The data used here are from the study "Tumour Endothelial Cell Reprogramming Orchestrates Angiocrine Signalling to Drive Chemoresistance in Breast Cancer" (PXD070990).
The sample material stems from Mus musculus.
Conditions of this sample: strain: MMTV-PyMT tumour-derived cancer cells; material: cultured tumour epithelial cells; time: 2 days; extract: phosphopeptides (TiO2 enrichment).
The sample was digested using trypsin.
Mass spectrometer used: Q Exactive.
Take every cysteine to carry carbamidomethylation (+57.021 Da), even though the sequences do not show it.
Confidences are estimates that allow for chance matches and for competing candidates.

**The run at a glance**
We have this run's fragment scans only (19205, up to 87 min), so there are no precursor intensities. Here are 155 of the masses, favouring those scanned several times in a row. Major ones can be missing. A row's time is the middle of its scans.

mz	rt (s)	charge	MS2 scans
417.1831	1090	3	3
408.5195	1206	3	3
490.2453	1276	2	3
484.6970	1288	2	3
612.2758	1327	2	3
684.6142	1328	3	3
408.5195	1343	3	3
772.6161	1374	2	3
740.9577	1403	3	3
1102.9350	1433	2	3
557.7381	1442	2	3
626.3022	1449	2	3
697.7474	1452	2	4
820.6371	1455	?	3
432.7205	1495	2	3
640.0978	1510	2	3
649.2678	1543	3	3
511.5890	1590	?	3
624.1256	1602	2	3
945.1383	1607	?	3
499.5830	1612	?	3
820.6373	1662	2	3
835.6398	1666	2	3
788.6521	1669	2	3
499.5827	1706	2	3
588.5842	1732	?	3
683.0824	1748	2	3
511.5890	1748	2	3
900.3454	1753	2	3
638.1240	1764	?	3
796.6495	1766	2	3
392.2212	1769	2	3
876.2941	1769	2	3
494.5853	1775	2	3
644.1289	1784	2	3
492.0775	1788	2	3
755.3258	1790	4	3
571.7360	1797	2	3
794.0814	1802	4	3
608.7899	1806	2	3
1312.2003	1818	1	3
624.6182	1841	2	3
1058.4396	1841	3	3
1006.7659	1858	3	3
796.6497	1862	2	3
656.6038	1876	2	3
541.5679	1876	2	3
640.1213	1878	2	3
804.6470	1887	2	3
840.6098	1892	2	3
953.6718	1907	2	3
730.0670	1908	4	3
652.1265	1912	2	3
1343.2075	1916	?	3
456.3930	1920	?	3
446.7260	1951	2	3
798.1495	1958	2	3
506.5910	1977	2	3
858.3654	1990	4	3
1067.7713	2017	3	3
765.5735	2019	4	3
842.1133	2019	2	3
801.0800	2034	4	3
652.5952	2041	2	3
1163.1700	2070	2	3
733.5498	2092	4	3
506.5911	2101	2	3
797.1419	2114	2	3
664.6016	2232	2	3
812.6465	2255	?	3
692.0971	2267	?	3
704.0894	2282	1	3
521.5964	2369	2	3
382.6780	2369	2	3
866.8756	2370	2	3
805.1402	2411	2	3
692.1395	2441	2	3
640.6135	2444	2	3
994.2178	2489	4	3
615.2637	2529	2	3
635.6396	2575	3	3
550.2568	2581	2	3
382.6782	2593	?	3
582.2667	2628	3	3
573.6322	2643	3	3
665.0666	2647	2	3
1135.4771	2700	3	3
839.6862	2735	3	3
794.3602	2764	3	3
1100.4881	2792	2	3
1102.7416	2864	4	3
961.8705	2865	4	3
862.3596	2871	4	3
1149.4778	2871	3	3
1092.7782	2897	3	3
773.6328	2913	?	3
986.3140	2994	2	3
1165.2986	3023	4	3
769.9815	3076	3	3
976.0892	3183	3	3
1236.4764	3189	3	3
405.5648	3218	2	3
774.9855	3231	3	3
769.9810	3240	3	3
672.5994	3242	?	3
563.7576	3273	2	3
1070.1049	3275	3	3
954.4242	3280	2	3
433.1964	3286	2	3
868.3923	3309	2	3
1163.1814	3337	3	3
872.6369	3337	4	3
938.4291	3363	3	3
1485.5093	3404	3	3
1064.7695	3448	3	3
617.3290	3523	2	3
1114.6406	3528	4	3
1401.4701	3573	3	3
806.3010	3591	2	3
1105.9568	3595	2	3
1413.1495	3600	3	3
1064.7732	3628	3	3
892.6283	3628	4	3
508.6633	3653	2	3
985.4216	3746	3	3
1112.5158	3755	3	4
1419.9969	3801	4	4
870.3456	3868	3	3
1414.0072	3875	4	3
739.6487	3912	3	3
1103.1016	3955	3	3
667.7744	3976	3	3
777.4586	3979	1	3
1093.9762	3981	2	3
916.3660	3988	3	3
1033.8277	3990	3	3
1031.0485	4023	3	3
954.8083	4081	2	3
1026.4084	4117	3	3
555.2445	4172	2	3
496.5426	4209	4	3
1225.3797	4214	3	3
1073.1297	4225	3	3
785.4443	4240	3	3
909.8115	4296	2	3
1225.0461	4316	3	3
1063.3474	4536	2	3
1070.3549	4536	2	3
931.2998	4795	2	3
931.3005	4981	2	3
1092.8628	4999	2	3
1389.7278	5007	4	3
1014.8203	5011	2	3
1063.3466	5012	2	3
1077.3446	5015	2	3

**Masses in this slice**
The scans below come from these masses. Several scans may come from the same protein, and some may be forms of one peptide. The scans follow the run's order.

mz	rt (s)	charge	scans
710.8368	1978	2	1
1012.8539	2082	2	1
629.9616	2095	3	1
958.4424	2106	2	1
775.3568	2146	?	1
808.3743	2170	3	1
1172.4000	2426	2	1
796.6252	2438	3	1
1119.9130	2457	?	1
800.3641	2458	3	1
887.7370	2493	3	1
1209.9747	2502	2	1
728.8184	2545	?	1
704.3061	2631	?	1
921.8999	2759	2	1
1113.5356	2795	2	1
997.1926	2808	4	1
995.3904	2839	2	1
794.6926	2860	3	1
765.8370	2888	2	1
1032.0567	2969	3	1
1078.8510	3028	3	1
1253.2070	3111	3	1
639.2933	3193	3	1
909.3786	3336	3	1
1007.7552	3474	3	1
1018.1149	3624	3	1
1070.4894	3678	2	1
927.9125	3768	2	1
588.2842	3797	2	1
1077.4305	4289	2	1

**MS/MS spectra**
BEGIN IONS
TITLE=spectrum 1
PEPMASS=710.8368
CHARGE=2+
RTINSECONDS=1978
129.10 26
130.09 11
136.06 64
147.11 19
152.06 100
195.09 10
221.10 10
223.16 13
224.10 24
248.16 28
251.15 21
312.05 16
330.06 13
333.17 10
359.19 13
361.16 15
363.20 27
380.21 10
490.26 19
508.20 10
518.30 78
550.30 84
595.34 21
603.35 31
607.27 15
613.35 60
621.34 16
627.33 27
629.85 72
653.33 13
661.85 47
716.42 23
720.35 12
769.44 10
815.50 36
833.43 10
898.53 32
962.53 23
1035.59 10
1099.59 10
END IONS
Top hit: S(ph)PGHM(ox)VILNQTK [0.99]
From: SAFB-like transcription modulator (Sltm, Q8CH25)
Marked peaks:
ion	m/z
y1-H2O	129.10
y1-NH3	130.09
y1	147.11
internal-GH	195.09
b3-H3PO4	224.10
y2	248.16
y3-NH3	359.19
b4-H3PO4	361.16
y4	490.26
b5-H3PO4	508.20
y9-CH4SO 2+	518.30
y9 2+	550.30
y11-CH4SO 2+	595.34
y5	603.35
b6-H3PO4	607.27
y11 2+	627.33
prec-H3PO4 2+	661.85
y6	716.42
b7-H3PO4	720.35
y7	815.50
b8-H3PO4	833.43
y8-CH4SO	898.53
y8	962.53
y9-CH4SO	1035.59
y9	1099.59

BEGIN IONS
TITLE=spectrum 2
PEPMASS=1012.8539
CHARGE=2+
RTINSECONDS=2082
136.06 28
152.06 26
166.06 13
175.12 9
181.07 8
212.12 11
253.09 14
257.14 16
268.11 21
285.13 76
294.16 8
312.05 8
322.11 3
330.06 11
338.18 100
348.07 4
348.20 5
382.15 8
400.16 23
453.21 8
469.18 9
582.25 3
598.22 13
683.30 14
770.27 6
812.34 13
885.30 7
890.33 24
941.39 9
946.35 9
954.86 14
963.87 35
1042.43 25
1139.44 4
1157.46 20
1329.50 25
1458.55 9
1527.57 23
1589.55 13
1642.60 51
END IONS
Top hit: FHDS(ph)EGDDTEETEDYR [0.99]
From: Bcl-2-associated transcription factor 1 (Bclaf1, Q8K019)
Marked peaks:
ion	m/z
y1	175.12
internal-HD	253.09
a2	257.14
b2	285.13
y2	338.18
b3-H2O	382.15
b3	400.16
y3	453.21
b4-H3PO4	469.18
y4	582.25
b5-H3PO4	598.22
y5	683.30
b7-H3PO4	770.27
y6	812.34
b8-H3PO4	885.30
y15-H3PO4 2+	890.33
y7	941.39
prec-H3PO4 2+	963.87
y8	1042.43
y9-H2O	1139.44
y9	1157.46
y11	1329.50
y12	1458.55
y13-H3PO4	1527.57
b14-H3PO4	1589.55
y14-H3PO4	1642.60

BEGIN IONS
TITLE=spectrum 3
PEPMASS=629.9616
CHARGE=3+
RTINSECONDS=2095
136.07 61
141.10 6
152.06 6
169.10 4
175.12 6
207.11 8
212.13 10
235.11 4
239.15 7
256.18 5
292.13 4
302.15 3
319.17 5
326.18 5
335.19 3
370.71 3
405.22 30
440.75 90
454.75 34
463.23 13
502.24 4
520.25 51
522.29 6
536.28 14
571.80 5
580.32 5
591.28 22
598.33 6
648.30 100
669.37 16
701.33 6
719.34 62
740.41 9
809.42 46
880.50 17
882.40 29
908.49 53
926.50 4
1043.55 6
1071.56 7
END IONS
Top hit: VRPASSAAS(ph)VYAGAGGSGSR [0.99]
From: Keratin, type I cytoskeletal 18 (Krt18, P05784) (or a close relative)
Marked peaks:
ion	m/z
imm Y	136.07
internal-PA-CO	141.10
internal-PA	169.10
y1	175.12
internal-YA-CO	207.11
internal-YA	235.11
b2-NH3	239.15
b2	256.18
internal-YAG	292.13
y3-NH3	302.15
y3	319.17
b7-H2O 2+	326.18
b7 2+	335.19
b8 2+	370.71
b9-H3PO4 2+	405.22
b10-H3PO4 2+	454.75
y5	463.23
y6-H2O	502.24
y6	520.25
b11-H3PO4 2+	536.28
b12-H3PO4 2+	571.80
b6-H2O	580.32
y7	591.28
b6	598.33
y8	648.30
b7	669.37
y9-H2O	701.33
y9	719.34
b8	740.41
b9-H3PO4	809.42
y10	882.40
b10-H3PO4	908.49
b11-H3PO4	1071.56

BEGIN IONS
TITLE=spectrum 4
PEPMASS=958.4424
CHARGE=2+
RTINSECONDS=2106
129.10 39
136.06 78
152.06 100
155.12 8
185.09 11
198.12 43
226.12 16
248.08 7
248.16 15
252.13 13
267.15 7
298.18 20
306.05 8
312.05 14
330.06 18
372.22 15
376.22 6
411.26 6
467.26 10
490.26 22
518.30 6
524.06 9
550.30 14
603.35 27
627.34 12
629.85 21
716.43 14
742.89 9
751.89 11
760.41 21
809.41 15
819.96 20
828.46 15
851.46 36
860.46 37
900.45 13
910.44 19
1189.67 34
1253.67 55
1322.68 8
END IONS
Against scan 1, this peptide measures about 495.21 Da heavier. The peaks in common include that scan's y2, y4, y5, y6, y9 2+ and y11 2+.
Top hit: ISS(ph)KS(ph)PGHM(ox)VILNQTK [0.65] / IS(ph)SKS(ph)PGHM(ox)VILNQTK [0.25]
From: SAFB-like transcription modulator (Sltm, Q8CH25)
Marked peaks (best match):
ion	m/z
y1-H2O	129.10
y2	248.16
y3	376.22
y4	490.26
y9-CH4SO 2+	518.30
y9 2+	550.30
y5	603.35
y11 2+	627.34
y6	716.43
y11-CH4SO	1189.67
y11	1253.67
y12-H3PO4	1322.68

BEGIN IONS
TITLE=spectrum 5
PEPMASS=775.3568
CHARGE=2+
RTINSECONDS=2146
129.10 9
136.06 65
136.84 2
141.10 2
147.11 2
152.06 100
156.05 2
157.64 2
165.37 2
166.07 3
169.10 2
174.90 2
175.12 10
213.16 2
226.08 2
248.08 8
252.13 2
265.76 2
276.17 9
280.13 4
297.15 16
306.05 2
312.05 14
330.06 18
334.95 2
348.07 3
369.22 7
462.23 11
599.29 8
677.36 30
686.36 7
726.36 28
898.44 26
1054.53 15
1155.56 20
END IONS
Top hit: S(ph)VQTGVGELHGETR [0.99]
From: Phospholipase D1 (Pld1, Q9Z280)
Marked peaks:
ion	m/z
b2-H3PO4	169.10
y1	175.12
y2	276.17
b3-H3PO4	297.15
y4	462.23
y5	599.29
prec-H3PO4 2+	726.36
y8	898.44
y10	1054.53
y11	1155.56

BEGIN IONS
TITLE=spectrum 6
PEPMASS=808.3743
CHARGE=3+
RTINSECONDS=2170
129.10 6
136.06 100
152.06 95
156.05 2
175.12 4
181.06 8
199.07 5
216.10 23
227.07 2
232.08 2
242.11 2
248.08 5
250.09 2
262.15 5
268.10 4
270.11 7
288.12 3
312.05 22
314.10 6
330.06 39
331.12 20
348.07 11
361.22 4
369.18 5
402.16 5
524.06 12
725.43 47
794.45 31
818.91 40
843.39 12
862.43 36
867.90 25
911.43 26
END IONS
Top hit: SQDATVSPGSEQSEKS(ph)PGPIVSR [0.95]
From: Zinc finger C3HC-type protein 1 (Zc3hc1, Q80YV2)
Marked peaks:
ion	m/z
y1	175.12
b2-NH3	199.07
b2	216.10
internal-SPG	242.11
y2	262.15
internal-DAT-H2O	270.11
internal-DAT	288.12
b3-NH3	314.10
b3	331.12
y3	361.22
b4	402.16
y7	725.43
y8-H3PO4	794.45
y16-H3PO4 2+	818.91
b9	843.39
y17-H3PO4 2+	862.43
y16 2+	867.90
y17 2+	911.43

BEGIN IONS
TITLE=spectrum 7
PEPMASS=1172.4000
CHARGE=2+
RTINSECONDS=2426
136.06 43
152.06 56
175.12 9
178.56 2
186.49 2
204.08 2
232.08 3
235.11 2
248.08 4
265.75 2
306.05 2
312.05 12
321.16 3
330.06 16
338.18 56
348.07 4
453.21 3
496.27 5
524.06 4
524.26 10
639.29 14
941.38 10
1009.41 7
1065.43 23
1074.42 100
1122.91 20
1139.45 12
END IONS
Relative to scan 2, the neutral mass is about 319.09 Da heavier. Shared peaks include that scan's y1, y2, y3 and y7.
Top hit: (pyro)-QKFHDS(ph)EGDDT(ph)EETEDYR [0.85]
From: Bcl-2-associated transcription factor 1 (Bclaf1, Q8K019)
Marked peaks:
ion	m/z
y1	175.12
y2-NH3	321.16
y2	338.18
y3	453.21
a4	496.27
b4	524.26
b5	639.29
y7	941.38
y9-H3PO4	1139.45

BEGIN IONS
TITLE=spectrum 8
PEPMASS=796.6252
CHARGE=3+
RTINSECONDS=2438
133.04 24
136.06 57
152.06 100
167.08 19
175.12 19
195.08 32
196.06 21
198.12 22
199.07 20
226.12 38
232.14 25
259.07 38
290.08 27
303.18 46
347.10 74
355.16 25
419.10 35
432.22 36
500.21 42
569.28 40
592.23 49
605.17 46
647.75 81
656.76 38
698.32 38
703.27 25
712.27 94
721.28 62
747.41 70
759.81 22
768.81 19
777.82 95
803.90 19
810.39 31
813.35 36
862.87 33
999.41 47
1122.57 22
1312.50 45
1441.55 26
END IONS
Top hit: EM(ox)CEGLLEES(ph)DGEDEHEAGR [0.99]
From: Ribosome biogenesis protein NOP53 (Nop53, Q8BK35)
Marked peaks:
ion	m/z
imm C(cam)	133.04
y1	175.12
y2	232.14
b2-H2O	259.07
internal-CE	290.08
y3	303.18
internal-CEG	347.10
b3-H2O	419.10
y4	432.22
y9 2+	500.21
y5	569.28
y11-H3PO4 2+	592.23
b5-H2O	605.17
y12-H3PO4 2+	656.76
y6	698.32
y13-H3PO4 2+	721.28
y14-H3PO4 2+	777.82
y7	813.35
y16-H3PO4 2+	862.87
y9	999.41
y12-H3PO4	1312.50
y13-H3PO4	1441.55

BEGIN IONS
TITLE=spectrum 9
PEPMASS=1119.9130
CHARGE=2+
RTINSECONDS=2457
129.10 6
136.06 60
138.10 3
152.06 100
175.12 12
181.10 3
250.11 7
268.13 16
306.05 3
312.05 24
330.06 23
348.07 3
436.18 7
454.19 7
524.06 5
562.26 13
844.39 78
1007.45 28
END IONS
Top hit: DAS(ph)PTPS(ph)TDAEYPANGSGADR [0.30] / DASPT(ph)PS(ph)TDAEYPANGSGADR [0.20] / DAS(ph)PTPST(ph)DAEYPANGSGADR [0.20] / DASPT(ph)PST(ph)DAEYPANGSGADR [0.15]
From: Cytoplasmic protein NCK2 (Nck2, O55033)
Marked peaks (best match):
ion	m/z
y1	175.12
b5-H3PO4	454.19
y6	562.26
y9	844.39
y10	1007.45

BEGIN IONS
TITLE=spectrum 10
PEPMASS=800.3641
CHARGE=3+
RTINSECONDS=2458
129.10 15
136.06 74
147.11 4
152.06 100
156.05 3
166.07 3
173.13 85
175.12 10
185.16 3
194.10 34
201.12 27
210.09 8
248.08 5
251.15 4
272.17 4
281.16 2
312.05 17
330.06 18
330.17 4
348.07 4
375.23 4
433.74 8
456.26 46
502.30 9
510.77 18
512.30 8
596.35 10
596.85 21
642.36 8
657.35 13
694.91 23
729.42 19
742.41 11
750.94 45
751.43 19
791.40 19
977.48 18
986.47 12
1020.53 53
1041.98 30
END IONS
Top hit: TVESSQEQTHT(ph)APGPWAHISR [0.25] / TVES(ph)SQEQTHTAPGPWAHISR [0.25] / TVESSQEQT(ph)HTAPGPWAHISR [0.20] / TVESS(ph)QEQTHTAPGPWAHISR [0.20]
From: Pro-adrenomedullin (Adm, P97297)
Marked peaks (best match):
ion	m/z
a2	173.13
y1	175.12
b2	201.12
b3	330.17
y3	375.23
y7 2+	433.74
y9 2+	510.77
y4	512.30
y18-H3PO4 2+	986.47
y9	1020.53

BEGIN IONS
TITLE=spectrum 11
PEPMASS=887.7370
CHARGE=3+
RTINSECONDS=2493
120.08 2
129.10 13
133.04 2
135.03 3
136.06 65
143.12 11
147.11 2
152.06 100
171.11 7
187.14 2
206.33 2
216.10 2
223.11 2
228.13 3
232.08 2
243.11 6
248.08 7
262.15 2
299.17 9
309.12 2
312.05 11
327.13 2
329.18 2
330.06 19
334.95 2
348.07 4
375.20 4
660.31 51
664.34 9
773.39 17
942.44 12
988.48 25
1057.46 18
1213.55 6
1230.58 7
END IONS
Top hit: GIQVHEDYDCTLNQTNIGNNNNK [0.99]
From: Protein mono-ADP-ribosyltransferase PARP3 (Parp3, Q3ULW8)
Marked peaks:
ion	m/z
y1-H2O	129.10
imm C(cam)	133.04
a2	143.12
y1	147.11
b2	171.11
internal-TN	216.10
internal-QV	228.13
internal-NQ	243.11
b3	299.17
internal-TLN	329.18
y3	375.20
y6	660.31
b6	664.34
y7	773.39
b8	942.44
y9	988.48
b9	1057.46
y11-NH3	1213.55
y11	1230.58

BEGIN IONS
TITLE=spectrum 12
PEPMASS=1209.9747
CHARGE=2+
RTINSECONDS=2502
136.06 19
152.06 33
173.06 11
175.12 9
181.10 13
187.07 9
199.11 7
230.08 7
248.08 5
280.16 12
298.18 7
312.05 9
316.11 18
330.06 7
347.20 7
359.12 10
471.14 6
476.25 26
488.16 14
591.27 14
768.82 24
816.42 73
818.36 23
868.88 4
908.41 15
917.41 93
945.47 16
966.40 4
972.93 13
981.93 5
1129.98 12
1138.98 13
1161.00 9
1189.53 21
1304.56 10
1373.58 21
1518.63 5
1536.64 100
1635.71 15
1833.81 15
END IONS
Top hit: unassigned

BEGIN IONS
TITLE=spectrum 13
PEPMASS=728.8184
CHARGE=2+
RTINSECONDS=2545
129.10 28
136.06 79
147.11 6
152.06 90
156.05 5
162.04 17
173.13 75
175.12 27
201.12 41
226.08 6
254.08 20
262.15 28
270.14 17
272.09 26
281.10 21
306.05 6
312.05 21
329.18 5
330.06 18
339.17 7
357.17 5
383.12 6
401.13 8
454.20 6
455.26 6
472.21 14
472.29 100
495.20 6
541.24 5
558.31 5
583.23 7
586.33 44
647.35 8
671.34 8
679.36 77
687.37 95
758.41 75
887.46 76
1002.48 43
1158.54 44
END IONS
Top hit: SLS(ph)SDEATNPISR [0.70] / SLSS(ph)DEATNPISR [0.25]
From: FMR1-interacting protein NUFIP2 (Nufip2, Q5F2E7)
Marked peaks (best match):
ion	m/z
a2	173.13
y1	175.12
b2	201.12
y2	262.15
b3-H3PO4	270.14
b4-H3PO4	357.17
y4-NH3	455.26
y4	472.29
y5	586.33
y6	687.37
y7	758.41
y8	887.46
y9	1002.48
y11-H3PO4	1158.54

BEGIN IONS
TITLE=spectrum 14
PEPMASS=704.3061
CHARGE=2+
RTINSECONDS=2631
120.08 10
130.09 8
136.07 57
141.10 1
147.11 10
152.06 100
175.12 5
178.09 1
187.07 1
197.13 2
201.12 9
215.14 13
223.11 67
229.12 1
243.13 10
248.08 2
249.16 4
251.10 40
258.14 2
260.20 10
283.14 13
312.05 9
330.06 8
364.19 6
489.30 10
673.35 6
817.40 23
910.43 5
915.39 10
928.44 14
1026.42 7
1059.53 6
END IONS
Top hit: SYLEGSS(ph)DTQLK [0.80] / SYLEGS(ph)SDTQLK [0.15]
From: Probable ATP-dependent RNA helicase DDX20 (Ddx20, Q9JJY4)
Marked peaks (best match):
ion	m/z
y1-NH3	130.09
y1	147.11
internal-EG	187.07
internal-LE-CO	215.14
a2	223.11
internal-LE	243.13
b2	251.10
y2	260.20
b3	364.19
y4	489.30
y6-H3PO4	673.35
y8-H3PO4	817.40
y8	915.39
y9-H2O	1026.42
y10-H3PO4	1059.53

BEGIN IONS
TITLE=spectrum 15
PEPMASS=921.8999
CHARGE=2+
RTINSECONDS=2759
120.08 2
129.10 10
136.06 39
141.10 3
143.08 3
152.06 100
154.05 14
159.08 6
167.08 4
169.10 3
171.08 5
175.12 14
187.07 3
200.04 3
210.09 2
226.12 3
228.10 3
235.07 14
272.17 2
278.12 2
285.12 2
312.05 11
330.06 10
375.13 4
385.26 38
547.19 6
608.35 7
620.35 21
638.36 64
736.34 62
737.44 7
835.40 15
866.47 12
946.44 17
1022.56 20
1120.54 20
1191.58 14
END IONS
Top hit: SM(ox)GTGDSAGVEVPSS(ph)PLR [0.85] / SM(ox)GTGDSAGVEVPS(ph)SPLR [0.05]
From: Zinc finger C3HC-type protein 1 (Zc3hc1, Q80YV2)
Marked peaks (best match):
ion	m/z
b2-CH4SO	171.08
y1	175.12
b3-CH4SO	228.10
b2	235.07
b4-H2O	375.13
y3	385.26
b6-H2O	547.19
y6-H3PO4	638.36
y6	736.34
y7	835.40
y8-H3PO4	866.47
y8-H2O	946.44
y10-H3PO4	1022.56
y10	1120.54
y11	1191.58

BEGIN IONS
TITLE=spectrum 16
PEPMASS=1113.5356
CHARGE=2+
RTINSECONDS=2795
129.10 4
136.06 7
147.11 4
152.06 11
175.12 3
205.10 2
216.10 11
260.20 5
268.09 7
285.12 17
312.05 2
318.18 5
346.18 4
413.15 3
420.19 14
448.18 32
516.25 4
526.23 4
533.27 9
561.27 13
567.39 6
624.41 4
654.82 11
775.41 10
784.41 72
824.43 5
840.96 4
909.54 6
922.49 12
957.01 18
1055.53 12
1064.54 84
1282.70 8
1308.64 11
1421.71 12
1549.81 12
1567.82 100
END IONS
Top hit: SQS(ph)YIPTSGCRPSTGPPLIK [0.99]
From: Pleckstrin homology domain-containing family A member 2 (Plekha2, Q9ERS5)
Marked peaks:
ion	m/z
y1-H2O	129.10
y1	147.11
b2	216.10
y2	260.20
b3-H3PO4	285.12
b4-H3PO4	448.18
b5-H3PO4	561.27
y5	567.39
y6	624.41
y15-H2O 2+	775.41
y15 2+	784.41
y16 2+	840.96
y9	909.54
y17 2+	922.49
y18-H3PO4 2+	957.01
prec-H3PO4 2+	1064.54
y12	1282.70
y15-H2O	1549.81
y15	1567.82

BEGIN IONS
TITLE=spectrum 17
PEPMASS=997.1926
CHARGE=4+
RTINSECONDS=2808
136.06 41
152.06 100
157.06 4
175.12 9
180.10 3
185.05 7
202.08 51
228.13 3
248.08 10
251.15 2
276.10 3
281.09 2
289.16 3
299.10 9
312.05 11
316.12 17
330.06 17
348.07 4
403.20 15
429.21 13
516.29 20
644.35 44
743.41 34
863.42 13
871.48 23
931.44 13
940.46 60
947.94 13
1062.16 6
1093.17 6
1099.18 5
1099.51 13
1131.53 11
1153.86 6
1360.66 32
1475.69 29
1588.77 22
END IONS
Top hit: NSNLM(ox)QANQTENHQLAES(ph)PGHLDSCELQVQLNNR [0.85] / NSNLM(ox)QANQT(ph)ENHQLAESPGHLDSCELQVQLNNR [0.05]
From: Nuclear autoantigen Sp-100 (Sp100, O35892)
Marked peaks (best match):
ion	m/z
y1	175.12
b2-NH3	185.05
b2	202.08
internal-NL	228.13
internal-HL	251.15
internal-M(ox)Q	276.10
y2	289.16
b3-NH3	299.10
b3	316.12
y3	403.20
b4	429.21
y4	516.29
y5	644.35
y6	743.41
y14 2+	863.42
y7	871.48
y16-H2O 2+	931.44
y16 2+	940.46
y11	1360.66
y12	1475.69
y13	1588.77

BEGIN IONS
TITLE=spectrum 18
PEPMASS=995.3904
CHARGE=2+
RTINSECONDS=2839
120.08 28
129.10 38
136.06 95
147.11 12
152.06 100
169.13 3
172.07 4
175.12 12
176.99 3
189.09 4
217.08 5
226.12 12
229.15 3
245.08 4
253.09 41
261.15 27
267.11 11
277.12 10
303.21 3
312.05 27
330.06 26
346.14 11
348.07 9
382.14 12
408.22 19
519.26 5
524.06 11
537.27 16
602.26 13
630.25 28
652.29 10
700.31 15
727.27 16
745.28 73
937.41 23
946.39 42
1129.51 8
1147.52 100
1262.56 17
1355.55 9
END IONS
Top hit: DTFEHDPSES(ph)IDEFNK [0.50] / DTFEHDPS(ph)ESIDEFNK [0.50]
From: Bcl-2-associated transcription factor 1 (Bclaf1, Q8K019)
Marked peaks (best match):
ion	m/z
imm F	120.08
y1-H2O	129.10
y1	147.11
a2	189.09
b2	217.08
internal-DE	245.08
internal-HD	253.09
y2	261.15
internal-EH	267.11
internal-FE	277.12
b3-H2O	346.14
internal-EHD	382.14
y3	408.22
y4-H2O	519.26
y4	537.27
b5	630.25
y5	652.29
y12-H3PO4 2+	700.31
b6	745.28
prec-H3PO4 2+	946.39
y10-H3PO4	1147.52

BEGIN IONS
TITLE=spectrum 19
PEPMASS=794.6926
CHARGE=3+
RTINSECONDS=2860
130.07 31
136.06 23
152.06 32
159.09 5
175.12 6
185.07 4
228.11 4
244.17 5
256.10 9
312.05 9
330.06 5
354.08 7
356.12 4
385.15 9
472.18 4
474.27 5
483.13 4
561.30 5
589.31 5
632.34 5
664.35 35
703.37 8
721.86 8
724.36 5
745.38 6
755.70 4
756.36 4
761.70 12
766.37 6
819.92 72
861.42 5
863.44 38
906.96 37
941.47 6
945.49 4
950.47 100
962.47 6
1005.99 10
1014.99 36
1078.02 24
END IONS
Top hit: S(ph)WESSSPVDRPELEAASPTTR [0.99]
From: Zinc finger C3HC-type protein 1 (Zc3hc1, Q80YV2)
Marked peaks:
ion	m/z
imm W	159.09
y1	175.12
b2	354.08
b3-H3PO4	385.15
b4-H3PO4	472.18
y4	474.27
b3	483.13
y5	561.30
y6	632.34
y12 2+	664.35
y7	703.37
y13 2+	721.86
y15 2+	819.92
y16 2+	863.44
y17 2+	906.96
y18-H2O 2+	941.47
y9	945.49
y18 2+	950.47
y19-H2O 2+	1005.99
y19 2+	1014.99

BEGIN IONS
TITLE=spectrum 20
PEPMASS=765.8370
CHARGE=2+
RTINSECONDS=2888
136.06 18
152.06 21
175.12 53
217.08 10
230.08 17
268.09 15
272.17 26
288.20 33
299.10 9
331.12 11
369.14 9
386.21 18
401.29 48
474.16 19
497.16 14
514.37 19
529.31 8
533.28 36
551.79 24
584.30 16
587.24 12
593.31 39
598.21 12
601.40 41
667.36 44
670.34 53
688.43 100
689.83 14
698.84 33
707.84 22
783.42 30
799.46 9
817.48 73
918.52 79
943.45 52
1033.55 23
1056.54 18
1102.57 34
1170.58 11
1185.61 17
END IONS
Top hit: GGDTS(ph)DTESSIIIR [0.99]
From: Nuclear autoantigen Sp-100 (Sp100, O35892)
Marked peaks:
ion	m/z
y1	175.12
internal-DT	217.08
b3	230.08
y2	288.20
b4	331.12
y3	401.29
y4	514.37
y10-H3PO4 2+	551.79
y5	601.40
y6	688.43
y7-H2O	799.46
y7	817.48
y8	918.52
y9	1033.55
y10-H3PO4	1102.57

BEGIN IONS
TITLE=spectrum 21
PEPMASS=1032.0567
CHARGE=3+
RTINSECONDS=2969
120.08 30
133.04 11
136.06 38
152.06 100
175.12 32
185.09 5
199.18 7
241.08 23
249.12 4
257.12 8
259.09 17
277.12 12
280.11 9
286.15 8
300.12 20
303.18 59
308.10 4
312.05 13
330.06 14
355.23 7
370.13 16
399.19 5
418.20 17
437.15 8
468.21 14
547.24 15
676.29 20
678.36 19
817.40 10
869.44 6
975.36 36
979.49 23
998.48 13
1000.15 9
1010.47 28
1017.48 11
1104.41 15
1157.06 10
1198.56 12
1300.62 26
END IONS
Top hit: LLQQQEEEEACFEEEEDS(ph)DEEDQR [0.90]
From: Coiled-coil domain-containing protein 97 (Ccdc97, Q9DBT3)
Marked peaks:
ion	m/z
imm F	120.08
imm C(cam)	133.04
y1	175.12
a2	199.18
y2-NH3	286.15
y2	303.18
b3	355.23
y3	418.20
internal-CFE	437.15
y4	547.24
y5	676.29
b7	869.44
y8-H3PO4	975.36
b8	998.48
y9-H3PO4	1104.41
b10	1198.56

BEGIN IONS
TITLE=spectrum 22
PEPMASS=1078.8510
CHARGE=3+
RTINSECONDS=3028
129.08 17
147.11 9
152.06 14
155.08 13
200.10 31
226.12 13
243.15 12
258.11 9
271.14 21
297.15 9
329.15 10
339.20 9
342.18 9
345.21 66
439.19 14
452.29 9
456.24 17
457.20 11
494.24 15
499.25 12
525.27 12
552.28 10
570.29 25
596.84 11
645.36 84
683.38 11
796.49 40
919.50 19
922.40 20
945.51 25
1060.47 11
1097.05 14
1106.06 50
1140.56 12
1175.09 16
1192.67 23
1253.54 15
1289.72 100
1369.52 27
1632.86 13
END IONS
Top hit: GAAAADLLSSS(ph)PESQHGGTQPPGGGQPLLQPTK [0.75] / GAAAADLLS(ph)SSPESQHGGTQPPGGGQPLLQPTK [0.05] / GAAAADLLSS(ph)SPESQHGGTQPPGGGQPLLQPTK [0.05]
From: Tyrosine-protein phosphatase non-receptor type 23 (Ptpn23, Q6PB44)
Marked peaks (best match):
ion	m/z
y1	147.11
internal-PG	155.08
b3	200.10
internal-QP	226.12
a4	243.15
internal-AAD	258.11
b4	271.14
internal-AAAD	329.15
internal-QPL	339.20
b5	342.18
y3	345.21
b6-H2O	439.19
internal-QPLL	452.29
y4-NH3	456.24
b6	457.20
internal-PPGGGQ	494.24
b7-H2O	552.28
b7	570.29
y12 2+	596.84
y13 2+	645.36
b8	683.38
y7	796.49
y22-H2O 2+	1097.05
y22 2+	1106.06
y23-H3PO4 2+	1140.56
y12	1192.67
y13	1289.72
y17	1632.86

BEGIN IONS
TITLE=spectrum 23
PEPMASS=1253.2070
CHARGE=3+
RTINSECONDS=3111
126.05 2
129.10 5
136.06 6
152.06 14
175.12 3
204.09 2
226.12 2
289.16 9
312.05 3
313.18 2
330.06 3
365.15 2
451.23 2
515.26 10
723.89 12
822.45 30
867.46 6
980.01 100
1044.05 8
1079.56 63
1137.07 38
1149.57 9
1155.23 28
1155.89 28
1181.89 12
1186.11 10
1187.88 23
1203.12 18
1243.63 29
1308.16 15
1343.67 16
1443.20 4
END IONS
Top hit: KS(ph)PS(ph)S(ph)ESEAENVDAQPQSTVRPEEIPPIPENR [0.30] / KS(ph)PSS(ph)ES(ph)EAENVDAQPQSTVRPEEIPPIPENR [0.25] / KS(ph)PS(ph)SES(ph)EAENVDAQPQSTVRPEEIPPIPENR [0.20] / KSPS(ph)S(ph)ES(ph)EAENVDAQPQSTVRPEEIPPIPENR [0.10]
From: Peptidyl-prolyl cis-trans isomerase G (Ppig, A2AR02)
Marked peaks (best match):
ion	m/z
y1	175.12
internal-QP	226.12
y2	289.16
y4	515.26
y12 2+	723.89
y7	822.45
y15 2+	867.46
y17 2+	980.01
y18 2+	1044.05
y19 2+	1079.56
y20 2+	1137.07
y22 2+	1243.63
y23 2+	1308.16
y24 2+	1343.67
y26-NH3 2+	1443.20

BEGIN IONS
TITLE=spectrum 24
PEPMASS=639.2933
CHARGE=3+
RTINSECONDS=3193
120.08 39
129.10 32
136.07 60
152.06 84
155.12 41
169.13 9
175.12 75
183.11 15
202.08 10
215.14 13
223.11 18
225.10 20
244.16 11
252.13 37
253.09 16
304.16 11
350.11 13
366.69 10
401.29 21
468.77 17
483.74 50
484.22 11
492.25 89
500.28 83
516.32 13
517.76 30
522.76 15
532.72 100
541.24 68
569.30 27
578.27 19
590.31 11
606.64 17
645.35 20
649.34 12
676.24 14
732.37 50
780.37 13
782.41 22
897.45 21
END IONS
Top hit: HSNS(ph)LGPVFDHEDLLR [0.95] / HS(ph)NSLGPVFDHEDLLR [0.05]
From: Leucine-rich repeat serine/threonine-protein kinase 2 (Lrrk2, Q5S006)
Marked peaks (best match):
ion	m/z
imm F	120.08
y1	175.12
b2	225.10
y3	401.29
y4	516.32
y8 2+	522.76
b6-H3PO4	578.27
prec-H3PO4 3+	606.64
y5	645.35
y11 2+	649.34
b6	676.24
y13-H2O 2+	780.37
y6	782.41
y7	897.45

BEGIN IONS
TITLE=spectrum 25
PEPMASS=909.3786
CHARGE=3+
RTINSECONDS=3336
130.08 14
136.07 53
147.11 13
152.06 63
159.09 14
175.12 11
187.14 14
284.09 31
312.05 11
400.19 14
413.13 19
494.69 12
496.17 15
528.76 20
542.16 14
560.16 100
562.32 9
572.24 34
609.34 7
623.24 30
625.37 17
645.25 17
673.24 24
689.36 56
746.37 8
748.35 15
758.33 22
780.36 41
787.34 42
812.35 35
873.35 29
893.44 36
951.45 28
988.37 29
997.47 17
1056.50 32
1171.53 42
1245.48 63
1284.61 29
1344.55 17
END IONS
Top hit: GRADGDWDDQEVLDYFS(ph)DKESAK [0.90] / GRADGDWDDQEVLDYFSDKES(ph)AK [0.05]
From: Bcl-2-associated transcription factor 1 (Bclaf1, Q8K019)
Marked peaks (best match):
ion	m/z
y1	147.11
imm W	159.09
b4	400.19
b9 2+	494.69
y9-H3PO4 2+	528.76
y5	562.32
b6	572.24
b11 2+	623.24
y7-H3PO4	746.37
b7	758.33
b8	873.35
y8-H3PO4	893.44
b9	988.37
y9-H3PO4	1056.50
y10-H3PO4	1171.53
b11	1245.48
y11-H3PO4	1284.61
b12	1344.55

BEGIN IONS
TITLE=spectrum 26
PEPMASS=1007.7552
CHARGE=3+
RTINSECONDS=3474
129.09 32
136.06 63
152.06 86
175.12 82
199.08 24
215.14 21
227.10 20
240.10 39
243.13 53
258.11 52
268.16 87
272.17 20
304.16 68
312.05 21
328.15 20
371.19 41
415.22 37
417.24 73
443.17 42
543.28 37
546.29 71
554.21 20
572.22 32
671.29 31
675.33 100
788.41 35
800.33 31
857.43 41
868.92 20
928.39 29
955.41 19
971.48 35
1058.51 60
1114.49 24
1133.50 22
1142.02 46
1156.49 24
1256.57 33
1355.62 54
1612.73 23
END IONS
Top hit: ATLEQPETDEVEQVS(ph)ESNS(ph)IEELER [0.99]
From: STE20-like serine/threonine-protein kinase (Slk, O54988)
Marked peaks:
ion	m/z
y1	175.12
internal-TL	215.14
internal-PE	227.10
internal-EQ-H2O	240.10
internal-LE	243.13
internal-EQ	258.11
b3-H2O	268.16
y2	304.16
internal-PET	328.15
internal-LEQ	371.19
b4	415.22
y3	417.24
internal-PETD	443.17
b5	543.28
y4	546.29
internal-PETDE	572.22
internal-PETDEV	671.29
y5	675.33
y6	788.41
y7	955.41
y8-H3PO4	971.48
y9-H3PO4	1058.51
b10	1114.49
y9	1156.49

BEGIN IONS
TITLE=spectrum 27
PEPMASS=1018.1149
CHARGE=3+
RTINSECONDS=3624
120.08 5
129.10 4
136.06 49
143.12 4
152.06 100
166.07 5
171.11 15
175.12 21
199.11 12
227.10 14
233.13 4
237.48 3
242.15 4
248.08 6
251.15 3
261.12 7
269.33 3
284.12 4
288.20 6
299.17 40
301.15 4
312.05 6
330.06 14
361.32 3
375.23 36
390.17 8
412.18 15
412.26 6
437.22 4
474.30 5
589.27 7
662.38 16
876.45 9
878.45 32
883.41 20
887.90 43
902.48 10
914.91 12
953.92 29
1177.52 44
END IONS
Top hit: GIQLYDTPYEPEGQSVDS(ph)DSESTVSLR [0.90]
From: SH2 domain-containing adapter protein B (Shb, Q6PD21)
Marked peaks:
ion	m/z
a2	143.12
b2	171.11
y1	175.12
internal-TP	199.11
internal-EP	227.10
internal-PY-CO	233.13
internal-IQ	242.15
internal-PY	261.12
internal-PEG	284.12
y2	288.20
b3	299.17
y3	375.23
internal-PYE	390.17
internal-PEGQ	412.18
b4	412.26
y4	474.30
y11-H3PO4 2+	589.27
y6	662.38
y8	878.45
y17-H3PO4 2+	887.90
y11-H3PO4	1177.52

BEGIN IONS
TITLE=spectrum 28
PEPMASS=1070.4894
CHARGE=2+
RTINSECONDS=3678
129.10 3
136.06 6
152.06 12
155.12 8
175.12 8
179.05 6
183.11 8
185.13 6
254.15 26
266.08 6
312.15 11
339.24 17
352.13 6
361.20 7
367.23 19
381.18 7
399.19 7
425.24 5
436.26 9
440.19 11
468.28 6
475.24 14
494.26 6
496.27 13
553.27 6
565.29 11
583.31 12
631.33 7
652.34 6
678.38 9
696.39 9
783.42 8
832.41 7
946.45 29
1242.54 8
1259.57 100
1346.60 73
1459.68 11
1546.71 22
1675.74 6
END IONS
Top hit: ALS(ph)IESLSPTDNSNGVNWR [0.99]
From: StAR-related lipid transfer protein 13 (Stard13, Q923Q2)
Marked peaks:
ion	m/z
y1	175.12
b2	185.13
b3-H3PO4	254.15
b3	352.13
y2	361.20
b4-H3PO4	367.23
y3	475.24
b5-H3PO4	496.27
b6-H3PO4	583.31
y5	631.33
b7-H3PO4	696.39
b8-H3PO4	783.42
y7	832.41
y8	946.45
y11-NH3	1242.54
y11	1259.57
y12	1346.60
y13	1459.68
y14	1546.71

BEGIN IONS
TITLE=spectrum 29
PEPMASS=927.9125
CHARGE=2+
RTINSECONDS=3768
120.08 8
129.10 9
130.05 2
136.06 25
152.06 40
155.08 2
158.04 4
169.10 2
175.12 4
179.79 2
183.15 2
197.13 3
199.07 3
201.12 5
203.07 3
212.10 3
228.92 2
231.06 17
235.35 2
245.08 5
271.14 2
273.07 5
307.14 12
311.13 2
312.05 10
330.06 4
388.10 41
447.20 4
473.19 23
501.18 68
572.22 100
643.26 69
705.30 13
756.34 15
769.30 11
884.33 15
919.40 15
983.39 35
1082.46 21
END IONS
Top hit: no peptide assigned

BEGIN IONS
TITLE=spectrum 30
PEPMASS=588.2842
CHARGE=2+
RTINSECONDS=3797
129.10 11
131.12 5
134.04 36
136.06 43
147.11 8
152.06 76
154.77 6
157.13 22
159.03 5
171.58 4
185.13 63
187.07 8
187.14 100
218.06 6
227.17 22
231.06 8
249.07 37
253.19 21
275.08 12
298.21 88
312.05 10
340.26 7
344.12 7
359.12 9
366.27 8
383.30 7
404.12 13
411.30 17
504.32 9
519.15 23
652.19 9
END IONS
Top hit: ALLLLCGGEDD [0.95]
From: Annexin A5 (Anxa5, P48036)
Marked peaks:
ion	m/z
y1	134.04
a2	157.13
b2	185.13
internal-GE	187.07
internal-CG	218.06
internal-LL	227.17
y2-H2O	231.06
y2	249.07
internal-CGG	275.08
b3	298.21
internal-LLL	340.26
internal-GGED	359.12
a4	383.30
internal-CGGE	404.12
b4	411.30
y6	652.19

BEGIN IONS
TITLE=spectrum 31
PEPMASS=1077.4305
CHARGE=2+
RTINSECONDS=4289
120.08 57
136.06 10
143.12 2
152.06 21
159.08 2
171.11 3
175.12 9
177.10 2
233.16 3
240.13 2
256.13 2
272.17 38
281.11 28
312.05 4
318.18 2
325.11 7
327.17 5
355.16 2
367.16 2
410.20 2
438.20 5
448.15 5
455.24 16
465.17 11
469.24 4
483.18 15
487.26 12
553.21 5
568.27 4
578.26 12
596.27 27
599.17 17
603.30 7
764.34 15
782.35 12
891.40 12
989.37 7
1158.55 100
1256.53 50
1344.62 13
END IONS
Top hit: S(ph)ATSGDIWPGLSAYDNS(ph)PR [0.50] / SATS(ph)GDIWPGLSAYDNS(ph)PR [0.25] / SAT(ph)SGDIWPGLSAYDNS(ph)PR [0.15]
From: Bcl-2-associated transcription factor 1 (Bclaf1, Q8K019)
Marked peaks (best match):
ion	m/z
internal-GL-CO	143.12
internal-GL	171.11
y1	175.12
y2	272.17
y4-H3PO4	455.24
y4	553.21
b6	599.17
y8-H3PO4	891.40
y8	989.37
y11-H3PO4	1158.55
y11	1256.53
y12-H3PO4	1344.62

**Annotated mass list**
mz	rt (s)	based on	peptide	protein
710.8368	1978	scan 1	S(ph)PGHM(ox)VILNQTK	Sltm
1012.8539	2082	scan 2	FHDS(ph)EGDDTEETEDYR	Bclaf1
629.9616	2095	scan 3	VRPASSAAS(ph)VYAGAGGSGSR	Krt18 (or a close relative)
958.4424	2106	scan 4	ISS(ph)KS(ph)PGHM(ox)VILNQTK (site uncertain)	Sltm
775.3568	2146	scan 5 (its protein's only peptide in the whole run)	S(ph)VQTGVGELHGETR	Pld1 (rests on one peptide)
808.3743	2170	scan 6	SQDATVSPGSEQSEKS(ph)PGPIVSR	Zc3hc1
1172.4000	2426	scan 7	(pyro)-QKFHDS(ph)EGDDT(ph)EETEDYR	Bclaf1
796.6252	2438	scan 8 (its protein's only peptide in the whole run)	EM(ox)CEGLLEES(ph)DGEDEHEAGR	Nop53 (rests on one peptide)
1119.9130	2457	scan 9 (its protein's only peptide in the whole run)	DAS(ph)PTPS(ph)TDAEYPANGSGADR (site uncertain)	Nck2 (rests on one peptide)
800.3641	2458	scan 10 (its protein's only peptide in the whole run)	TVESSQEQTHT(ph)APGPWAHISR (site uncertain)	Adm (rests on one peptide)
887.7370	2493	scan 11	GIQVHEDYDCTLNQTNIGNNNNK	Parp3
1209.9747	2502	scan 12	unassigned	-
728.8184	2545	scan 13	SLS(ph)SDEATNPISR (site uncertain)	Nufip2
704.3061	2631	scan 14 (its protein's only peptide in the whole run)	SYLEGSS(ph)DTQLK (site uncertain)	Ddx20 (rests on one peptide)
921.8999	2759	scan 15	SM(ox)GTGDSAGVEVPSS(ph)PLR (site uncertain)	Zc3hc1
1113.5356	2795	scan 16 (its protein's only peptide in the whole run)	SQS(ph)YIPTSGCRPSTGPPLIK	Plekha2 (rests on one peptide)
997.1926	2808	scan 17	NSNLM(ox)QANQTENHQLAES(ph)PGHLDSCELQVQLNNR (site uncertain)	Sp100
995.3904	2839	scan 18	DTFEHDPSES(ph)IDEFNK (site uncertain)	Bclaf1
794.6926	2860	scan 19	S(ph)WESSSPVDRPELEAASPTTR	Zc3hc1
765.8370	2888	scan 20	GGDTS(ph)DTESSIIIR	Sp100
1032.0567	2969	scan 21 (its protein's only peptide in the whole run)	LLQQQEEEEACFEEEEDS(ph)DEEDQR	Ccdc97 (rests on one peptide)
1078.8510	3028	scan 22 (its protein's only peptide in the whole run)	GAAAADLLSSS(ph)PESQHGGTQPPGGGQPLLQPTK (site uncertain)	Ptpn23 (rests on one peptide)
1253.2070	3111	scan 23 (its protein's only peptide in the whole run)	KS(ph)PS(ph)S(ph)ESEAENVDAQPQSTVRPEEIPPIPENR (site uncertain)	Ppig (rests on one peptide)
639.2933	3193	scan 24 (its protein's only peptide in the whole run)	HSNS(ph)LGPVFDHEDLLR (site uncertain)	Lrrk2 (rests on one peptide)
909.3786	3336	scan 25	GRADGDWDDQEVLDYFS(ph)DKESAK (site uncertain)	Bclaf1
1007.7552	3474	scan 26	ATLEQPETDEVEQVS(ph)ESNS(ph)IEELER	Slk
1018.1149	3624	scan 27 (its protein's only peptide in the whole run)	GIQLYDTPYEPEGQSVDS(ph)DSESTVSLR	Shb (rests on one peptide)
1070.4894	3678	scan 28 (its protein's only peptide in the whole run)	ALS(ph)IESLSPTDNSNGVNWR	Stard13 (rests on one peptide)
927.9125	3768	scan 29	unassigned	-
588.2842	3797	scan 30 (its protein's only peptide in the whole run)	ALLLLCGGEDD	Anxa5 (rests on one peptide)
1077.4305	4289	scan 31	S(ph)ATSGDIWPGLSAYDNS(ph)PR (site uncertain)	Bclaf1

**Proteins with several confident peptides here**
- Scans 1 and 4: 2 peptides of SAFB-like transcription modulator (Sltm, Q8CH25). These scans cover residues 548-563 of its 1031 residues.
- Scans 2, 7, 18, 25 and 31: 5 peptides of Bcl-2-associated transcription factor 1 (Bclaf1, Q8K019). These scans cover residues 189-223 and 367-407 of its 919 residues.
- Scans 6, 15 and 19: 3 peptides of Zinc finger C3HC-type protein 1 (Zc3hc1, Q80YV2). These scans cover residues 328-350, 353-373 and 380-397 of its 501 residues.
- Scans 17 and 20: 2 peptides of Nuclear autoantigen Sp-100 (Sp100, O35892). These scans cover residues 173-206 and 310-323 of its 482 residues.